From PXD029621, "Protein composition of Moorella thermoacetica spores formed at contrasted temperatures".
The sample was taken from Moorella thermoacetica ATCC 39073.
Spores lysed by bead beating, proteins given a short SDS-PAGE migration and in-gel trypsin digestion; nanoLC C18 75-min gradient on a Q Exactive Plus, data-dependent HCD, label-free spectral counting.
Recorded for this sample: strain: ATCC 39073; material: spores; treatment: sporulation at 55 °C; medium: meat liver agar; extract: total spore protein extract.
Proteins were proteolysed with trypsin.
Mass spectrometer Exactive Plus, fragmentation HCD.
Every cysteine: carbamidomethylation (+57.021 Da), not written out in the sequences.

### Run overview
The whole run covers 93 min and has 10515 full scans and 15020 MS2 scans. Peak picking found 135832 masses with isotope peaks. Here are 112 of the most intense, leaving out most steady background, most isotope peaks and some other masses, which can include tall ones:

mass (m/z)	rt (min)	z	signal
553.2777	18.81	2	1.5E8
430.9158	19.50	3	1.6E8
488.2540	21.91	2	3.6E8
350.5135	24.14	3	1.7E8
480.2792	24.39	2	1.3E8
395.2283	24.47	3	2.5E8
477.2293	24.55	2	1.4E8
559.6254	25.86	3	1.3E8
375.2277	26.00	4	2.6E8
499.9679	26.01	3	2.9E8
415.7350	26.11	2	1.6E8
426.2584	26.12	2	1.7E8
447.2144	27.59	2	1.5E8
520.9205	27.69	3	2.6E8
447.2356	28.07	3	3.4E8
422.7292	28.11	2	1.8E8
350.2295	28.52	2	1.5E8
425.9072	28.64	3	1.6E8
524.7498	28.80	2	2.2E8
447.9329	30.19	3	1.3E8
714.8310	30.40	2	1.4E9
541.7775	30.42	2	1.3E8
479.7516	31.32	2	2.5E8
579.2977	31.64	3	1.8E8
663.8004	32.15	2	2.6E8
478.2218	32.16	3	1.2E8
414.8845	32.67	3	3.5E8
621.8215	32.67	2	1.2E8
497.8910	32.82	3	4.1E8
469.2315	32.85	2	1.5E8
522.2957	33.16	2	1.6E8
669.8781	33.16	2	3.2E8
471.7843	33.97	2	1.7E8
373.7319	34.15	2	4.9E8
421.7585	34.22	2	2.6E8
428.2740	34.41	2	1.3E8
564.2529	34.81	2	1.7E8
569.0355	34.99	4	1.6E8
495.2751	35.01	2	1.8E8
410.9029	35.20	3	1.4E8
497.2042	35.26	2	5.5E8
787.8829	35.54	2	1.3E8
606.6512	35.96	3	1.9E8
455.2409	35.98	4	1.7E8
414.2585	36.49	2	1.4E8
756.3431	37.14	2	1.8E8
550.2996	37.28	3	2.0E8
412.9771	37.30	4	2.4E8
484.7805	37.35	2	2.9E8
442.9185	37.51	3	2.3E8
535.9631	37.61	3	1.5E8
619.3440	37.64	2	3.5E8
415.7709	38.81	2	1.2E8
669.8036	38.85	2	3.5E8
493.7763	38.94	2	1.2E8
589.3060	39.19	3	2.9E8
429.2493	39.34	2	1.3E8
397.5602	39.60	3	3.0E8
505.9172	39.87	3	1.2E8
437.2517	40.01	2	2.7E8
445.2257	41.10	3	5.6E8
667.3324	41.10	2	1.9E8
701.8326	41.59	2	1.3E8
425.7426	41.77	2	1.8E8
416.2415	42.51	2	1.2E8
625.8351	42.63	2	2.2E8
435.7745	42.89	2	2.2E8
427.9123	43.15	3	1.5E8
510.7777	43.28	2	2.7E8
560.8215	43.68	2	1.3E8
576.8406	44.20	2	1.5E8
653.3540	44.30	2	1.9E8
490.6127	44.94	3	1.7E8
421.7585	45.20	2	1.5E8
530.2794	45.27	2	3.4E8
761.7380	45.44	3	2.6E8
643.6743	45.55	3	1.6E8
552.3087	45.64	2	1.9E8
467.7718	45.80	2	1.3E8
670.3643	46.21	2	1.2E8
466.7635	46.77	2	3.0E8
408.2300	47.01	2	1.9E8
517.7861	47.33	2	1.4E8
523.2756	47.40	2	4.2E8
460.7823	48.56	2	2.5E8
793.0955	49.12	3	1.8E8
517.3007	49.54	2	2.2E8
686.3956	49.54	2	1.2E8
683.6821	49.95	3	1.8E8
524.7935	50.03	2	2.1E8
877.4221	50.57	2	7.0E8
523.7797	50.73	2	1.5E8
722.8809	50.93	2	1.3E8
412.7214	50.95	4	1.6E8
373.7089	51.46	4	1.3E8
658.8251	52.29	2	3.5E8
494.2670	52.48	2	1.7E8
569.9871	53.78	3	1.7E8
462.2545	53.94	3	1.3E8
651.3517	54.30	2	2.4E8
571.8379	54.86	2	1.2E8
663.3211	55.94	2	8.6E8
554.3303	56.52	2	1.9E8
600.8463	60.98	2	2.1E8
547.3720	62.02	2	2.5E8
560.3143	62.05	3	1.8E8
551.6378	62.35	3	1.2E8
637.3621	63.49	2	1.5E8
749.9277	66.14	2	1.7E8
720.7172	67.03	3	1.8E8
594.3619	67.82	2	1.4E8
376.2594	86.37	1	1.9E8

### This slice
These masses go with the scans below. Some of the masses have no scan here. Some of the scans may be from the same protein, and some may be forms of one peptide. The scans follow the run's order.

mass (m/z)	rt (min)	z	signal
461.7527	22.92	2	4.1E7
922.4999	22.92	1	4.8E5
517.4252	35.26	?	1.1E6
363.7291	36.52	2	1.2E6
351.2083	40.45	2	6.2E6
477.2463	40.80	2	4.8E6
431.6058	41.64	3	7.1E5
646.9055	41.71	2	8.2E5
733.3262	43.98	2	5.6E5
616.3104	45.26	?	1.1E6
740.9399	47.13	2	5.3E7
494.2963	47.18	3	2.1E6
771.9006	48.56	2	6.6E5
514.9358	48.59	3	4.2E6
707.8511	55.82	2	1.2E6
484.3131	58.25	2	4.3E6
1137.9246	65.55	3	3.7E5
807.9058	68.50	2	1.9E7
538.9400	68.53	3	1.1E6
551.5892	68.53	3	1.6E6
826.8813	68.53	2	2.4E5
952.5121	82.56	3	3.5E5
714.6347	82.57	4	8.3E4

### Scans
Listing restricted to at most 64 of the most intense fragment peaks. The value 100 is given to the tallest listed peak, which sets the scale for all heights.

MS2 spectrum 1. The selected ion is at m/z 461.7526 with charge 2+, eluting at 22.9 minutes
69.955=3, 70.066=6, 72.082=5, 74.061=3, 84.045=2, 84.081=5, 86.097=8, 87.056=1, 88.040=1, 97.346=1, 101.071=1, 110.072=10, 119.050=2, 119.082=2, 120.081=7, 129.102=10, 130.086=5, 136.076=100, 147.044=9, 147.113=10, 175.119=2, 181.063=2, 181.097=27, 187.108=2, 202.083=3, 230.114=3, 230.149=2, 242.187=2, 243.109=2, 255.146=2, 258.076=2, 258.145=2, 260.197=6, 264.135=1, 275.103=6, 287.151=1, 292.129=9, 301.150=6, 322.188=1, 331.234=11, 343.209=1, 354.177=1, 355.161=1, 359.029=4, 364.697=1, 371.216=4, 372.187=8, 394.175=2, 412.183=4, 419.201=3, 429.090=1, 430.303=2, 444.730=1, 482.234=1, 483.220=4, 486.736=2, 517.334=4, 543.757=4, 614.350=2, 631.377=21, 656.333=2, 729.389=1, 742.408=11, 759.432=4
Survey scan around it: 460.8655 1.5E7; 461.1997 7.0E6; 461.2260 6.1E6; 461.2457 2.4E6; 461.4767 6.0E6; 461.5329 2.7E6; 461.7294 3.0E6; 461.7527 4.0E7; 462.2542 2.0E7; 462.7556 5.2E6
Explained peaks: 72.082 immonium V, 84.045 immonium Q-NH3, 84.081 immonium K-NH3, 86.097 immonium L/I, 87.056 immonium N, 101.071 immonium Q, 129.102 y1-H2O, 130.086 y1-NH3, 136.076 immonium Y, 147.113 y1, 187.108 SV internal, 202.083 NS internal, 242.187 y2-H2O, 243.109 QN internal, 258.145 SVA internal, 260.197 y2, 264.135 a2, 275.103 b2-NH3, 292.129 b2, 301.150 NSV internal, 331.234 y3, 371.216 y7-H2O 2+, 372.187 NSVA internal, 430.303 y4, 517.334 y5, 614.350 y6-NH3, 631.377 y6, 742.408 y7-NH3, 759.432 y7
Proposed peptides:
1. YQNSVALK (99%)
From: glucose-6-phosphate isomerase (Moth_0508, Q2RL51)

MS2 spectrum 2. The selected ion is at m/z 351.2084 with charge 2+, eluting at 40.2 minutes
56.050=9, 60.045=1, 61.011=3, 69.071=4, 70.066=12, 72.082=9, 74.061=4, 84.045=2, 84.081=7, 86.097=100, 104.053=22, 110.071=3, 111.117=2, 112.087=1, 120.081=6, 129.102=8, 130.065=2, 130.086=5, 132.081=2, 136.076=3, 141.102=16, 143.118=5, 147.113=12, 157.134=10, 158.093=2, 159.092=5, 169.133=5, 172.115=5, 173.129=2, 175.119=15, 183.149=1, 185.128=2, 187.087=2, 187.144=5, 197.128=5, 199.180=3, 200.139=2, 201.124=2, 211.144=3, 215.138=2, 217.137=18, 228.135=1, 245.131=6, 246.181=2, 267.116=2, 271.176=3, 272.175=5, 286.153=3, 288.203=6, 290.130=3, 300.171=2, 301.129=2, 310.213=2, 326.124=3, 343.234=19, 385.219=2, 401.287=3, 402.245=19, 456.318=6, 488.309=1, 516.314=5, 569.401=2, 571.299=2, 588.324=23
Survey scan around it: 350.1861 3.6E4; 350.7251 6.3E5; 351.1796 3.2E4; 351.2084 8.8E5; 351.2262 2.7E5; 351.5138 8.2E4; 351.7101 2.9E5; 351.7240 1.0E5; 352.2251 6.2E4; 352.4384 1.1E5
Explained peaks: -
Proposed peptides: no peptide assigned

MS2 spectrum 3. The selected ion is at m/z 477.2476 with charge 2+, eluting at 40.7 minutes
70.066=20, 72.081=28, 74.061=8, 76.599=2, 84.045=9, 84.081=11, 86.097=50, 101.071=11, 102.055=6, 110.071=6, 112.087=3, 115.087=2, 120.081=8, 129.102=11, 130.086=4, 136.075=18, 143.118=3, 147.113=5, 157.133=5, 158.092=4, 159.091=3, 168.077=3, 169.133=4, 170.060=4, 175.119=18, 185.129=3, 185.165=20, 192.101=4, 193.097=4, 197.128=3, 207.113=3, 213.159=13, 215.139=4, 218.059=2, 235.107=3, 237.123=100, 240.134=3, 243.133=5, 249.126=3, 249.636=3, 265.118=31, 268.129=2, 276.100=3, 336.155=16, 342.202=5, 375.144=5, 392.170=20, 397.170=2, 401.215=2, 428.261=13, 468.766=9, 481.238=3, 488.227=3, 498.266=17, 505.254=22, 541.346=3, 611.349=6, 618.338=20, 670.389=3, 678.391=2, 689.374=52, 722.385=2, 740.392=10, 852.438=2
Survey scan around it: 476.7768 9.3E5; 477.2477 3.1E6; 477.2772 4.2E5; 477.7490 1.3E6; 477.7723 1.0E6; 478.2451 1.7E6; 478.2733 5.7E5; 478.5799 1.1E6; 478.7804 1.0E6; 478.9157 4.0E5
Explained peaks: 74.061 a1, 86.097 immonium L/I, 112.087 immonium R-NH3, 136.075 immonium Y, 157.133 AL-CO internal, 158.092 y1-NH3, 175.119 y1, 185.129 AL internal, 207.113 YA-CO internal, 218.059 GC internal, 235.107 YA internal, 237.123 a2, 265.118 b2, 336.155 b3, 375.144 y3-NH3, 392.170 y3, 488.227 y4-NH3, 505.254 y4, 618.338 y5, 689.374 y6, 852.438 y7
Proposed peptides:
1. TYALLGCR (99%)
From: D-alanine--D-alanine ligase (ddl, Q2RJD5)

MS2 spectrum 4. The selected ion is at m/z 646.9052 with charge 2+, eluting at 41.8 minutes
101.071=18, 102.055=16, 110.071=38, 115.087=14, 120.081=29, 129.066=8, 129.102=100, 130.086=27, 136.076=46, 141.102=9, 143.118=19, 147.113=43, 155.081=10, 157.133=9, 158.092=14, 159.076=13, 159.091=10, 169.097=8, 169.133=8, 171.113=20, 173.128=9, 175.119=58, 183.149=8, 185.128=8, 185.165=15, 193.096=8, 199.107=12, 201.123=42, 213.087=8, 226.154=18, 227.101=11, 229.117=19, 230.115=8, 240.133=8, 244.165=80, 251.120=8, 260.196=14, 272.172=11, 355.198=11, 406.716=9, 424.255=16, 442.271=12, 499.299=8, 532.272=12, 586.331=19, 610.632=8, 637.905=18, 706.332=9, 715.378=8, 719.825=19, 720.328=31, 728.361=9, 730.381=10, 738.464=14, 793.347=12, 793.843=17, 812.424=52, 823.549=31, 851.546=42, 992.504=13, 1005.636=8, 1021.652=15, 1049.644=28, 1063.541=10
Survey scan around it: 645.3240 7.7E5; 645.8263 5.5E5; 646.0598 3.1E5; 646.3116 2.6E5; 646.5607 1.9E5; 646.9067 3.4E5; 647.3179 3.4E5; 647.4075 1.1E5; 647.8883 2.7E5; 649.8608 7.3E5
Explained peaks: 101.071 immonium Q, 129.102 y1-H2O, 130.086 y1-NH3, 147.113 y1, 226.154 y2-H2O, 244.165 y2, 424.255 y4-H2O, 637.905 precursor-H2O 2+, 738.464 b7, 823.549 a8, 851.546 b8, 1021.652 a10, 1049.644 b10
Proposed peptides:
1. RVLLQAGIPTPK (90%)
From: D-alanine--D-alanine ligase (ddl, Q2RJD5)

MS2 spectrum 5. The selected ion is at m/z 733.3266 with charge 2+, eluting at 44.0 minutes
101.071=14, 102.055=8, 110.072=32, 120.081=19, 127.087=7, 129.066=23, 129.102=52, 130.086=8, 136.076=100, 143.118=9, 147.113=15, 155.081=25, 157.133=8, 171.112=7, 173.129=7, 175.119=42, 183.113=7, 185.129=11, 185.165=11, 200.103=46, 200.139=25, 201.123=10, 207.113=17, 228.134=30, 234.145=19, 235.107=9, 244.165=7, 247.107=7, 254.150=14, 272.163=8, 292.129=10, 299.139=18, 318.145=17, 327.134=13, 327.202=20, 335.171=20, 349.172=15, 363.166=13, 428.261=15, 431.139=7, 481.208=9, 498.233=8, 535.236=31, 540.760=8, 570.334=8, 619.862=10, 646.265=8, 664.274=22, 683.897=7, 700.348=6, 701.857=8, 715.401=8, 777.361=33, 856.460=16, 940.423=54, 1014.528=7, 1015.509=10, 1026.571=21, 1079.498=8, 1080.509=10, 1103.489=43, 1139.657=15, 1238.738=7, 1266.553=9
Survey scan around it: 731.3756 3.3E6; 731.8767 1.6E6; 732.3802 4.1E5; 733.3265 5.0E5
Explained peaks: 101.071 a2, 102.055 immonium E, 129.066 b2, 129.102 y1-H2O, 130.086 y1-NH3, 136.076 immonium Y, 147.113 y1, 200.103 b3, 207.113 AY-CO internal, 234.145 y2, 235.107 AY internal, 299.139 YY-CO internal, 327.134 YY internal, 335.171 a4, 349.172 y3, 363.166 b4, 431.139 EGED internal, 535.236 y5, 646.265 y6-H2O, 664.274 y6, 777.361 y7, 940.423 y8, 1103.489 y9, 1266.553 y10
Proposed peptides:
1. GAAYYYLEGEDSK (99%)
From: glucose-6-phosphate isomerase (Moth_0508, Q2RL51)

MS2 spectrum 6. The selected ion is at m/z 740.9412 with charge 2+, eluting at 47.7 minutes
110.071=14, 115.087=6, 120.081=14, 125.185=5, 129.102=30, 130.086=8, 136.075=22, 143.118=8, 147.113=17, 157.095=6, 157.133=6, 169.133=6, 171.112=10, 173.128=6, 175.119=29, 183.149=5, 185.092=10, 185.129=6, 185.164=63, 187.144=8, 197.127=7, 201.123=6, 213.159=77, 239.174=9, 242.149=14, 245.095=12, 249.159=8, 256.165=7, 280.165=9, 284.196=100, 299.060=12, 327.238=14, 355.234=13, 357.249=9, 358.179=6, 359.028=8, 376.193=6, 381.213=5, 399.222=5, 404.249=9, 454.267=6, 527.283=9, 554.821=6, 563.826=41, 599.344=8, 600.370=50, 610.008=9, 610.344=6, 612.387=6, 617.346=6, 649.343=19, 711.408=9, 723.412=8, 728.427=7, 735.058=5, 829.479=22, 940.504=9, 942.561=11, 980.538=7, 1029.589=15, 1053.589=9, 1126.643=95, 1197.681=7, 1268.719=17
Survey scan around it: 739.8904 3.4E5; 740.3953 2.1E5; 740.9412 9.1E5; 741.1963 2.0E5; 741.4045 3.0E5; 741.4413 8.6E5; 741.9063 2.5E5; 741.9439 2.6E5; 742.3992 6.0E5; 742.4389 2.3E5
Explained peaks: 129.102 y1-H2O, 130.086 y1-NH3, 143.118 VA-CO internal, 147.113 y1, 157.095 PS-CO internal, 169.133 PV-CO internal, 171.112 VA internal, 173.128 SL-CO internal, 185.092 PS internal, 185.164 a2, 197.127 PV internal, 201.123 SL internal, 213.159 b2, 242.149 VAA internal, 284.196 b3, 327.238 a4, 355.234 b4, 399.222 PSLT internal, 404.249 y4, 454.267 PVSAV internal, 527.283 PSLTQ internal, 554.821 y11-H2O 2+, 563.826 y11 2+, 599.344 y12 2+, 600.370 y6, 711.408 y7-NH3, 728.427 y7, 829.479 y8, 942.561 y9, 1029.589 y10, 1126.643 y11, 1197.681 y12, 1268.719 y13
Proposed peptides:
1. LVAAPSLTQPVSAVK (99%)
From: glucose-6-phosphate isomerase (Moth_0508, Q2RL51)

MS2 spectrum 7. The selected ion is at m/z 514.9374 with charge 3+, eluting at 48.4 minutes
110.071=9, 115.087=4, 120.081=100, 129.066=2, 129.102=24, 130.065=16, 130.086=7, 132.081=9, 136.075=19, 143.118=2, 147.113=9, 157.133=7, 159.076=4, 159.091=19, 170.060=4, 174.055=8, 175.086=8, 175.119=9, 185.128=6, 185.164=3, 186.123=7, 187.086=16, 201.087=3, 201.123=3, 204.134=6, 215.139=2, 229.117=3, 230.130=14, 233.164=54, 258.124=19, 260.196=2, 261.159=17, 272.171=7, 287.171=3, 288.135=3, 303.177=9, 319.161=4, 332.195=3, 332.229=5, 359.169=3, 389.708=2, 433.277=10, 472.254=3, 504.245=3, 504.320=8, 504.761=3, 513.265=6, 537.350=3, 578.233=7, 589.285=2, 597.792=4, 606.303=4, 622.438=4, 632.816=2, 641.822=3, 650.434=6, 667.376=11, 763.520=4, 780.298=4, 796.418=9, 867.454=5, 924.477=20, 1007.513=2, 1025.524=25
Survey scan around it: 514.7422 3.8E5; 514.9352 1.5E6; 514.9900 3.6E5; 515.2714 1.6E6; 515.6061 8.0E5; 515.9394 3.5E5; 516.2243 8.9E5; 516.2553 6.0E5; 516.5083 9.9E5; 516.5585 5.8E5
Explained peaks: 120.081 immonium F, 129.066 GA internal, 129.102 y1-H2O, 130.086 y1-NH3, 136.075 immonium Y, 147.113 y1, 157.133 LA-CO internal, 159.076 TG internal, 159.091 immonium W, 185.128 LA internal, 186.123 GK internal, 201.087 AE internal, 230.130 AW-CO internal, 233.164 a2, 258.124 AW internal, 261.159 b2, 287.171 TGK internal, 288.135 WT internal, 332.195 b3, 332.229 y3, 359.169 AWT internal, 389.708 y7-H2O 2+, 433.277 y4, 472.254 LAWT internal, 513.265 y10 2+, 597.792 y11-NH3 2+, 606.303 y11 2+, 632.816 y12-H2O 2+, 641.822 y12 2+, 667.376 y6, 796.418 y7, 867.454 y8, 924.477 y9, 1007.513 y10-H2O, 1025.524 y10
Proposed peptides:
1. FLAWTGAEYATGKK (98%)
From: D-alanine--D-alanine ligase (ddl, Q2RJD5)

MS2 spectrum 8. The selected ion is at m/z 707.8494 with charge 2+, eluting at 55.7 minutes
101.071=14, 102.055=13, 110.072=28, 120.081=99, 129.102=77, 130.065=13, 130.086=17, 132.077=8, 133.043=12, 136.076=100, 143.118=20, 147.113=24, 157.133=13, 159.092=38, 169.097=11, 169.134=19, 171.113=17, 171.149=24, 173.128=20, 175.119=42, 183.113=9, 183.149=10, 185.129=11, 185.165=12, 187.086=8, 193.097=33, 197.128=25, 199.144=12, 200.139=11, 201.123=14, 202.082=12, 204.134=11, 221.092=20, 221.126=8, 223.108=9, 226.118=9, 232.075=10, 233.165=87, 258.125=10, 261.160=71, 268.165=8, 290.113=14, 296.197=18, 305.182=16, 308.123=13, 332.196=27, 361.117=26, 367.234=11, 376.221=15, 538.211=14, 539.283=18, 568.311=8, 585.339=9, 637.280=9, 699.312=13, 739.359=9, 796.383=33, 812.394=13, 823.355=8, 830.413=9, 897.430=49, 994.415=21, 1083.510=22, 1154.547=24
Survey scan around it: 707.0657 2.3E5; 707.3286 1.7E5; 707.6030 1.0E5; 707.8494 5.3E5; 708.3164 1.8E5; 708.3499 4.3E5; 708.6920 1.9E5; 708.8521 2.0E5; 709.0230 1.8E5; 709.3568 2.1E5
Relative to scan 7, the neutral mass is about 128.11 Da lighter. Shared peaks include scan 7's b2, b3 and y1. Moved by the same mass: scan 7's y6 to 539.283 (y5 here), y8 to 739.359 (y7 here), y9 to 796.383 (y8 here), y10 to 897.430 (y9 here).
Explained peaks: 102.055 immonium E, 120.081 immonium F, 129.102 y1-H2O, 130.086 y1-NH3, 136.076 immonium Y, 147.113 y1, 157.133 LA-CO internal, 159.092 immonium W, 185.129 LA internal, 204.134 y2, 233.165 a2, 258.125 AW internal, 261.160 b2, 305.182 y3, 332.196 b3, 376.221 y4, 539.283 y5, 739.359 y7, 796.383 y8, 897.430 y9, 1083.510 y10, 1154.547 y11
Proposed peptides:
1. FLAWTGAEYATGK (90%)
From: D-alanine--D-alanine ligase (ddl, Q2RJD5)

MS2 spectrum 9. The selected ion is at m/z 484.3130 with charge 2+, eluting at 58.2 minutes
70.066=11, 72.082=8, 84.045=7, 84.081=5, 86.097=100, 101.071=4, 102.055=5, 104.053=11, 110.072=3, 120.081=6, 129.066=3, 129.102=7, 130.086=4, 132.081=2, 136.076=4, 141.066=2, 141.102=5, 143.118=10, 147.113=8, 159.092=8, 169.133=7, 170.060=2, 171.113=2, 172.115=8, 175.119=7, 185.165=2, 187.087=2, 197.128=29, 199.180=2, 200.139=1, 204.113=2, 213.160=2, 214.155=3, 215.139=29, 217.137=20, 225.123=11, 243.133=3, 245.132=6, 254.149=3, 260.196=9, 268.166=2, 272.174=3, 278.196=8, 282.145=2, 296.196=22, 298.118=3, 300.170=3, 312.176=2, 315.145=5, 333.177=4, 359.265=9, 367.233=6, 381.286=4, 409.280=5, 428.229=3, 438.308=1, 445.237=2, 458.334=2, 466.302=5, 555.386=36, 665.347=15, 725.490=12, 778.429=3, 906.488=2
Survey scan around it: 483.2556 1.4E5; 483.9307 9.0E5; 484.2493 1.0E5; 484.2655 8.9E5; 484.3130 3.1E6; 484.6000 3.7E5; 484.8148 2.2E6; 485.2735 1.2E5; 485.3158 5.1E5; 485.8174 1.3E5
Explained peaks: 70.066 immonium P, 72.082 immonium V, 84.045 immonium E-H2O, 84.081 immonium K-NH3, 86.097 immonium L/I, 102.055 a1, 129.102 y1-H2O, 130.086 y1-NH3, 143.118 LG-CO internal, 147.113 y1, 169.133 PV-CO internal, 171.113 LG internal, 185.165 VI-CO internal, 197.128 PV internal, 213.160 VI internal, 215.139 a2, 225.123 b2-H2O, 243.133 b2, 260.196 y2, 268.166 GLP internal, 278.196 y5 2+, 282.145 b3-H2O, 296.196 PVV internal, 359.265 y3, 367.233 GLPV internal, 409.280 LPVV internal, 458.334 y4, 555.386 y5, 725.490 y7
Proposed peptides:
1. ELGLPVVIK (99%)
From: D-alanine--D-alanine ligase (ddl, Q2RJD5)

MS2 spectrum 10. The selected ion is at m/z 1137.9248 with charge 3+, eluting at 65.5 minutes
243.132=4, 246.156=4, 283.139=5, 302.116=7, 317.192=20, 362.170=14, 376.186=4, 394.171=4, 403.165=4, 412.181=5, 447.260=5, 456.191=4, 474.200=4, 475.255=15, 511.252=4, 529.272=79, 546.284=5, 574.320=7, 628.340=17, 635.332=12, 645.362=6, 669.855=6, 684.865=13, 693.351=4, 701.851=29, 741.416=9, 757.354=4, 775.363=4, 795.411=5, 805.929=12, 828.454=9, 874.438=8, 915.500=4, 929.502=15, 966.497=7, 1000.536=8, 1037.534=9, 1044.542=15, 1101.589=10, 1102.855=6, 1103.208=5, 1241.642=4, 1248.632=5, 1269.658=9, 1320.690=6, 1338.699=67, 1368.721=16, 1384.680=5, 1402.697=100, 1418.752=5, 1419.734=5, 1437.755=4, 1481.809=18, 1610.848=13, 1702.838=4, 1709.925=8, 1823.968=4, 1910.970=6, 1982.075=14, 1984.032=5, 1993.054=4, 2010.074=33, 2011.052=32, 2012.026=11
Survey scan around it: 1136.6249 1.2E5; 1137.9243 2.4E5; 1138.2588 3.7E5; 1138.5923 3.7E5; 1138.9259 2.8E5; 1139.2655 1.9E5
Explained peaks: 243.132 IE internal, 246.156 y2, 302.116 PGM[Oxidation] internal, 317.192 y3, 362.170 b3, 376.186 DFI internal, 403.165 PGM[Oxidation]T internal, 447.260 a4, 474.200 PGM[Oxidation]TA internal, 475.255 b4, 529.272 y5, 574.320 b5, 628.340 y6, 635.332 b12 2+, 645.362 b6, 669.855 y14-CH4SO 2+, 684.865 b13 2+, 701.851 y14 2+, 741.416 y7, 805.929 b15 2+, 828.454 y8, 915.500 b9, 929.502 y9, 1000.536 y10, 1044.542 b10, 1101.589 y11, 1241.642 y13-CH4SO, 1248.632 y12, 1269.658 b12, 1338.699 y14-CH4SO, 1368.721 b13, 1384.680 y14-H2O, 1402.697 y14, 1419.734 y28 2+, 1481.809 b14, 1610.848 b15, 1702.838 y17, 1709.925 b16, 1823.968 b17, 1982.075 a19, 1993.054 b19-NH3, 2010.074 b19
Proposed peptides:
1. VDFIVAGGREPQVIEVNSVPGM[Oxidation]TATSLVPDAAR (99%)
From: D-alanine--D-alanine ligase (ddl, Q2RJD5)

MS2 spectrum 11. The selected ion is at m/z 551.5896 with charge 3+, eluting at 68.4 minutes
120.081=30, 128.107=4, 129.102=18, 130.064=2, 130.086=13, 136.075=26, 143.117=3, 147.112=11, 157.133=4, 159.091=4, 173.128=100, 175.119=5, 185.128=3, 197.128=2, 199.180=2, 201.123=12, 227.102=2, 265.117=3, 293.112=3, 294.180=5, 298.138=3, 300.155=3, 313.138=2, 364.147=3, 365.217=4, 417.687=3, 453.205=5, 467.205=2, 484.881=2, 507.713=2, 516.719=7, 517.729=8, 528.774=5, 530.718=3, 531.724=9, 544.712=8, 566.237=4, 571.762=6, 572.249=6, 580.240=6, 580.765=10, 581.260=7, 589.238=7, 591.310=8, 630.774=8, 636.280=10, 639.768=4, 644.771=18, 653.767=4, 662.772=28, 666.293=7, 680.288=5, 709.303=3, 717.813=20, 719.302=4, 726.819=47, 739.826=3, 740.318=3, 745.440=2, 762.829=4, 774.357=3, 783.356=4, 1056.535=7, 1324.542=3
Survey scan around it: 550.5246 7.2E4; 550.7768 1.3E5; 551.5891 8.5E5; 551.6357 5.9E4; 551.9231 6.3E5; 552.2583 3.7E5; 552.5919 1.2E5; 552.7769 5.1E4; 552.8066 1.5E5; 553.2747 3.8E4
Explained peaks: 120.081 immonium F, 129.102 y1-H2O, 130.086 y1-NH3, 136.075 immonium Y, 147.112 y1, 157.133 IA-CO internal, 173.128 a2, 185.128 IA internal, 201.123 b2, 227.102 PE internal, 265.117 YE-CO internal, 293.112 YE internal, 294.180 y2, 298.138 PEA internal, 364.147 YEA internal, 365.217 y3, 484.881 y12 3+, 571.762 y10-H2O 2+, 572.249 y10-NH3 2+, 580.765 y10 2+, 591.310 y5, 636.280 y11-H2O 2+, 717.813 y12-H2O 2+, 726.819 y12 2+, 774.357 y13-H2O 2+, 783.356 y13 2+
Proposed peptides:
1. SLYEAFIAEPEAFK with a calcium ion in place of two protons (+37.947 Da) (unlocalised) (90%)
From: glucose-6-phosphate isomerase (Moth_0508, Q2RL51)

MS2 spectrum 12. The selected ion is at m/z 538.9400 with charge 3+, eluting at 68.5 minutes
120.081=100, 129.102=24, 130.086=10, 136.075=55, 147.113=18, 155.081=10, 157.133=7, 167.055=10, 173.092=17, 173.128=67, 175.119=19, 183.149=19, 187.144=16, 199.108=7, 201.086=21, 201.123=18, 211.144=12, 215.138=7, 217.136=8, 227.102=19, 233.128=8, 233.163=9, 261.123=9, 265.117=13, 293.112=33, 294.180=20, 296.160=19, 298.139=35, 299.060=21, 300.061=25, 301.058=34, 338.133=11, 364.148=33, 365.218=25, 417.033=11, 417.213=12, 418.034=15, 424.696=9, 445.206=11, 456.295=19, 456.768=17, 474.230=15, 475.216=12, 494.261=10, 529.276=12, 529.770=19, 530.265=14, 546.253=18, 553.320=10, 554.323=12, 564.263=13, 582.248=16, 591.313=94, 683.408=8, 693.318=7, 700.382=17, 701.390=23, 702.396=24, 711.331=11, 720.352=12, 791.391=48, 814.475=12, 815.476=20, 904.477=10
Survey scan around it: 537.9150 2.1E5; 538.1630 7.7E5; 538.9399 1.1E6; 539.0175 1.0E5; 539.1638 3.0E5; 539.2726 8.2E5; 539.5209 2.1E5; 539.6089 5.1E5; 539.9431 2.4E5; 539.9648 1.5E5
Against scan 11, this peptide measures about 37.95 Da lighter. The peaks in common include scan 11's b2, y1, y2, y3 and y5.
Explained peaks: 120.081 immonium F, 129.102 y1-H2O, 130.086 y1-NH3, 136.075 immonium Y, 147.113 y1, 173.092 EA-CO internal, 173.128 a2, 199.108 EP-CO internal, 201.086 EA internal, 201.123 b2, 227.102 EP internal, 265.117 YE-CO internal, 293.112 YE internal, 294.180 y2, 296.160 y5 2+, 298.139 AEP internal, 364.148 YEA internal, 365.218 y3, 445.206 PEAF internal, 475.216 b4-H2O, 494.261 y4, 546.253 b5-H2O, 564.263 b5, 591.313 y5, 693.318 b6-H2O, 711.331 b6, 720.352 y6, 791.391 y7, 904.477 y8
Proposed peptides:
1. SLYEAFIAEPEAFK (99%)
From: glucose-6-phosphate isomerase (Moth_0508, Q2RL51)

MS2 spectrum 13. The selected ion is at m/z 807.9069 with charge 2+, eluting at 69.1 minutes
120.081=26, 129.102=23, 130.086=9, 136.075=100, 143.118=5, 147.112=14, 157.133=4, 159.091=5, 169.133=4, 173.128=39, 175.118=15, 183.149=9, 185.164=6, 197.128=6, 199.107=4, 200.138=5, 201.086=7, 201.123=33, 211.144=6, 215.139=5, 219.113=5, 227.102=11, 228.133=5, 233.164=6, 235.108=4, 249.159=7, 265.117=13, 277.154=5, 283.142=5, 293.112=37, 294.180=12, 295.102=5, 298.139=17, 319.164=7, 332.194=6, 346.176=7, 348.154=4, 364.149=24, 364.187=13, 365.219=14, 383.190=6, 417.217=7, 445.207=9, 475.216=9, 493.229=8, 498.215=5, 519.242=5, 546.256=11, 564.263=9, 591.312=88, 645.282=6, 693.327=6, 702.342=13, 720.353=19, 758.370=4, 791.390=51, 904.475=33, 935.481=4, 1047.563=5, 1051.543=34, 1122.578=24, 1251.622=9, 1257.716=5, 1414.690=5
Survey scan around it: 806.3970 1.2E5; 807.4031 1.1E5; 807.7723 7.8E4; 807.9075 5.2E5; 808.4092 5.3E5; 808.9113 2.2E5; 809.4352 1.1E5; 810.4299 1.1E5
The same neutral mass as scan 12, at another charge. Shared peaks include that scan's b5, y1, y2, y3, y5, y6, y7 and y8.
Explained peaks: 120.081 immonium F, 129.102 y1-H2O, 130.086 y1-NH3, 136.075 immonium Y, 147.112 y1, 173.128 a2, 199.107 EP-CO internal, 201.086 EA internal, 201.123 b2, 219.113 AF internal, 227.102 EP internal, 265.117 YE-CO internal, 277.154 y2-NH3, 293.112 YE internal, 294.180 y2, 298.139 AEP internal, 332.194 AFI internal, 346.176 b3-H2O, 348.154 EAF internal, 364.149 YEA internal, 364.187 b3, 365.219 y3, 445.207 PEAF internal, 475.216 b4-H2O, 493.229 b4, 546.256 b5-H2O, 564.263 b5, 591.312 y5, 693.327 b6-H2O, 702.342 y6-H2O, 720.353 y6, 791.390 y7, 904.475 y8, 1051.543 y9, 1122.578 y10, 1251.622 y11, 1414.690 y12
Proposed peptides:
1. SLYEAFIAEPEAFK (99%)
From: glucose-6-phosphate isomerase (Moth_0508, Q2RL51)

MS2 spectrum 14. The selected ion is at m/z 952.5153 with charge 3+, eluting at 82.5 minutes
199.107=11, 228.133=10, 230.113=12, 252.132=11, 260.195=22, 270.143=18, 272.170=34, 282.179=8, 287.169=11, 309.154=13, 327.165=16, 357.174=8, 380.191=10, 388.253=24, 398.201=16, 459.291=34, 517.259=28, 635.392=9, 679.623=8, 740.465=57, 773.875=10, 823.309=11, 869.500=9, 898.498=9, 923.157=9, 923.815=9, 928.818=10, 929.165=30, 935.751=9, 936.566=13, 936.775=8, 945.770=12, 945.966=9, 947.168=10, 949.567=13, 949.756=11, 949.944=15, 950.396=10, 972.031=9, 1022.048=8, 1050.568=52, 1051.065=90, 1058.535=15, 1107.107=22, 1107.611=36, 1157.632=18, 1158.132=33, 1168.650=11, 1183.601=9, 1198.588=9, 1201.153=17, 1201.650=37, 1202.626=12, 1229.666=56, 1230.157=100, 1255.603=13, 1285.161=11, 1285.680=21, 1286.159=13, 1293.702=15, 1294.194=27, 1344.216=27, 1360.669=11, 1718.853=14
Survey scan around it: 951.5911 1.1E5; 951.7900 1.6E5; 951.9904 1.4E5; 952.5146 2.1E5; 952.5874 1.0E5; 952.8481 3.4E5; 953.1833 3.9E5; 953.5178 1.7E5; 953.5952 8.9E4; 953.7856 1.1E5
Explained peaks: 252.132 b3-H2O, 260.195 y2, 270.143 b3, 282.179 PAI internal, 309.154 PTQ-H2O internal, 327.165 PTQ internal, 380.191 b4-H2O, 388.253 y4, 398.201 b4, 459.291 y5, 740.465 y8, 869.500 y9, 1022.048 y19 2+, 1050.568 y20 2+, 1051.065 y20 2+ iso1, 1058.535 b20 2+, 1107.107 y21 2+, 1107.611 y21 2+ iso1, 1157.632 y22 2+, 1158.132 y22 2+ iso1, 1168.650 y12, 1201.153 y23 2+, 1201.650 y23 2+ iso1, 1229.666 y24 2+, 1285.161 y25-NH3 2+, 1293.702 y25 2+, 1294.194 y25 2+ iso1, 1344.216 y26 2+
Proposed peptides:
1. APTQGSTIGTFIVREEGELEPAIAGALK (90%)
From: D-alanine--D-alanine ligase (ddl, Q2RJD5)

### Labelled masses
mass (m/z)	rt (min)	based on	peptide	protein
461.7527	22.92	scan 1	YQNSVALK	glucose-6-phosphate isomerase (Q2RL51)
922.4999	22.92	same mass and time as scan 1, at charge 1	YQNSVALK	glucose-6-phosphate isomerase (Q2RL51)
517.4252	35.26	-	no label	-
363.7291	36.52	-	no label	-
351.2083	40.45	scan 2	no label	-
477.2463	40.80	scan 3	TYALLGCR	ddl
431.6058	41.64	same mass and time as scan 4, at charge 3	RVLLQAGIPTPK	ddl
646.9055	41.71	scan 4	RVLLQAGIPTPK	ddl
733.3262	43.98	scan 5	GAAYYYLEGEDSK	glucose-6-phosphate isomerase (Q2RL51)
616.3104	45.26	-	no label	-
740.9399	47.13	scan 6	LVAAPSLTQPVSAVK	glucose-6-phosphate isomerase (Q2RL51)
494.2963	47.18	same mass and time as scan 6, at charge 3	LVAAPSLTQPVSAVK	glucose-6-phosphate isomerase (Q2RL51)
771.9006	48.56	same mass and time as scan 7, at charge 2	FLAWTGAEYATGKK	ddl
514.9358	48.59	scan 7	FLAWTGAEYATGKK	ddl
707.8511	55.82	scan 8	FLAWTGAEYATGK	ddl
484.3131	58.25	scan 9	ELGLPVVIK	ddl
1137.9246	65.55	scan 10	VDFIVAGGREPQVIEVNSVPGM[Oxidation]TATSLVPDAAR	ddl
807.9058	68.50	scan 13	SLYEAFIAEPEAFK	glucose-6-phosphate isomerase (Q2RL51)
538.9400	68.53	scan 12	SLYEAFIAEPEAFK	glucose-6-phosphate isomerase (Q2RL51)
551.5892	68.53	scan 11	SLYEAFIAEPEAFK plus a calcium ion in place of two protons (+37.947 Da), site not determined	glucose-6-phosphate isomerase (Q2RL51)
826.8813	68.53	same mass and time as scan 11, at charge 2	SLYEAFIAEPEAFK + a calcium ion in place of two protons (+37.947 Da) (site open)	glucose-6-phosphate isomerase (Q2RL51)
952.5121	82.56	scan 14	APTQGSTIGTFIVREEGELEPAIAGALK	ddl
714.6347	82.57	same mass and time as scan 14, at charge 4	APTQGSTIGTFIVREEGELEPAIAGALK	ddl

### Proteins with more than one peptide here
- Scans 1, 5, 6, 11, 12 and 13: 4 peptides of glucose-6-phosphate isomerase (Moth_0508, Q2RL51). These scans cover residues 182-194, 203-225 and 228-241 of its 244 residues.
- Scans 3, 4, 7, 8, 9, 10 and 14: 7 peptides of D-alanine--D-alanine ligase (ddl, Q2RJD5). These scans cover residues 100-125, 134-170, 245-252 and 257-289 of its 309 residues.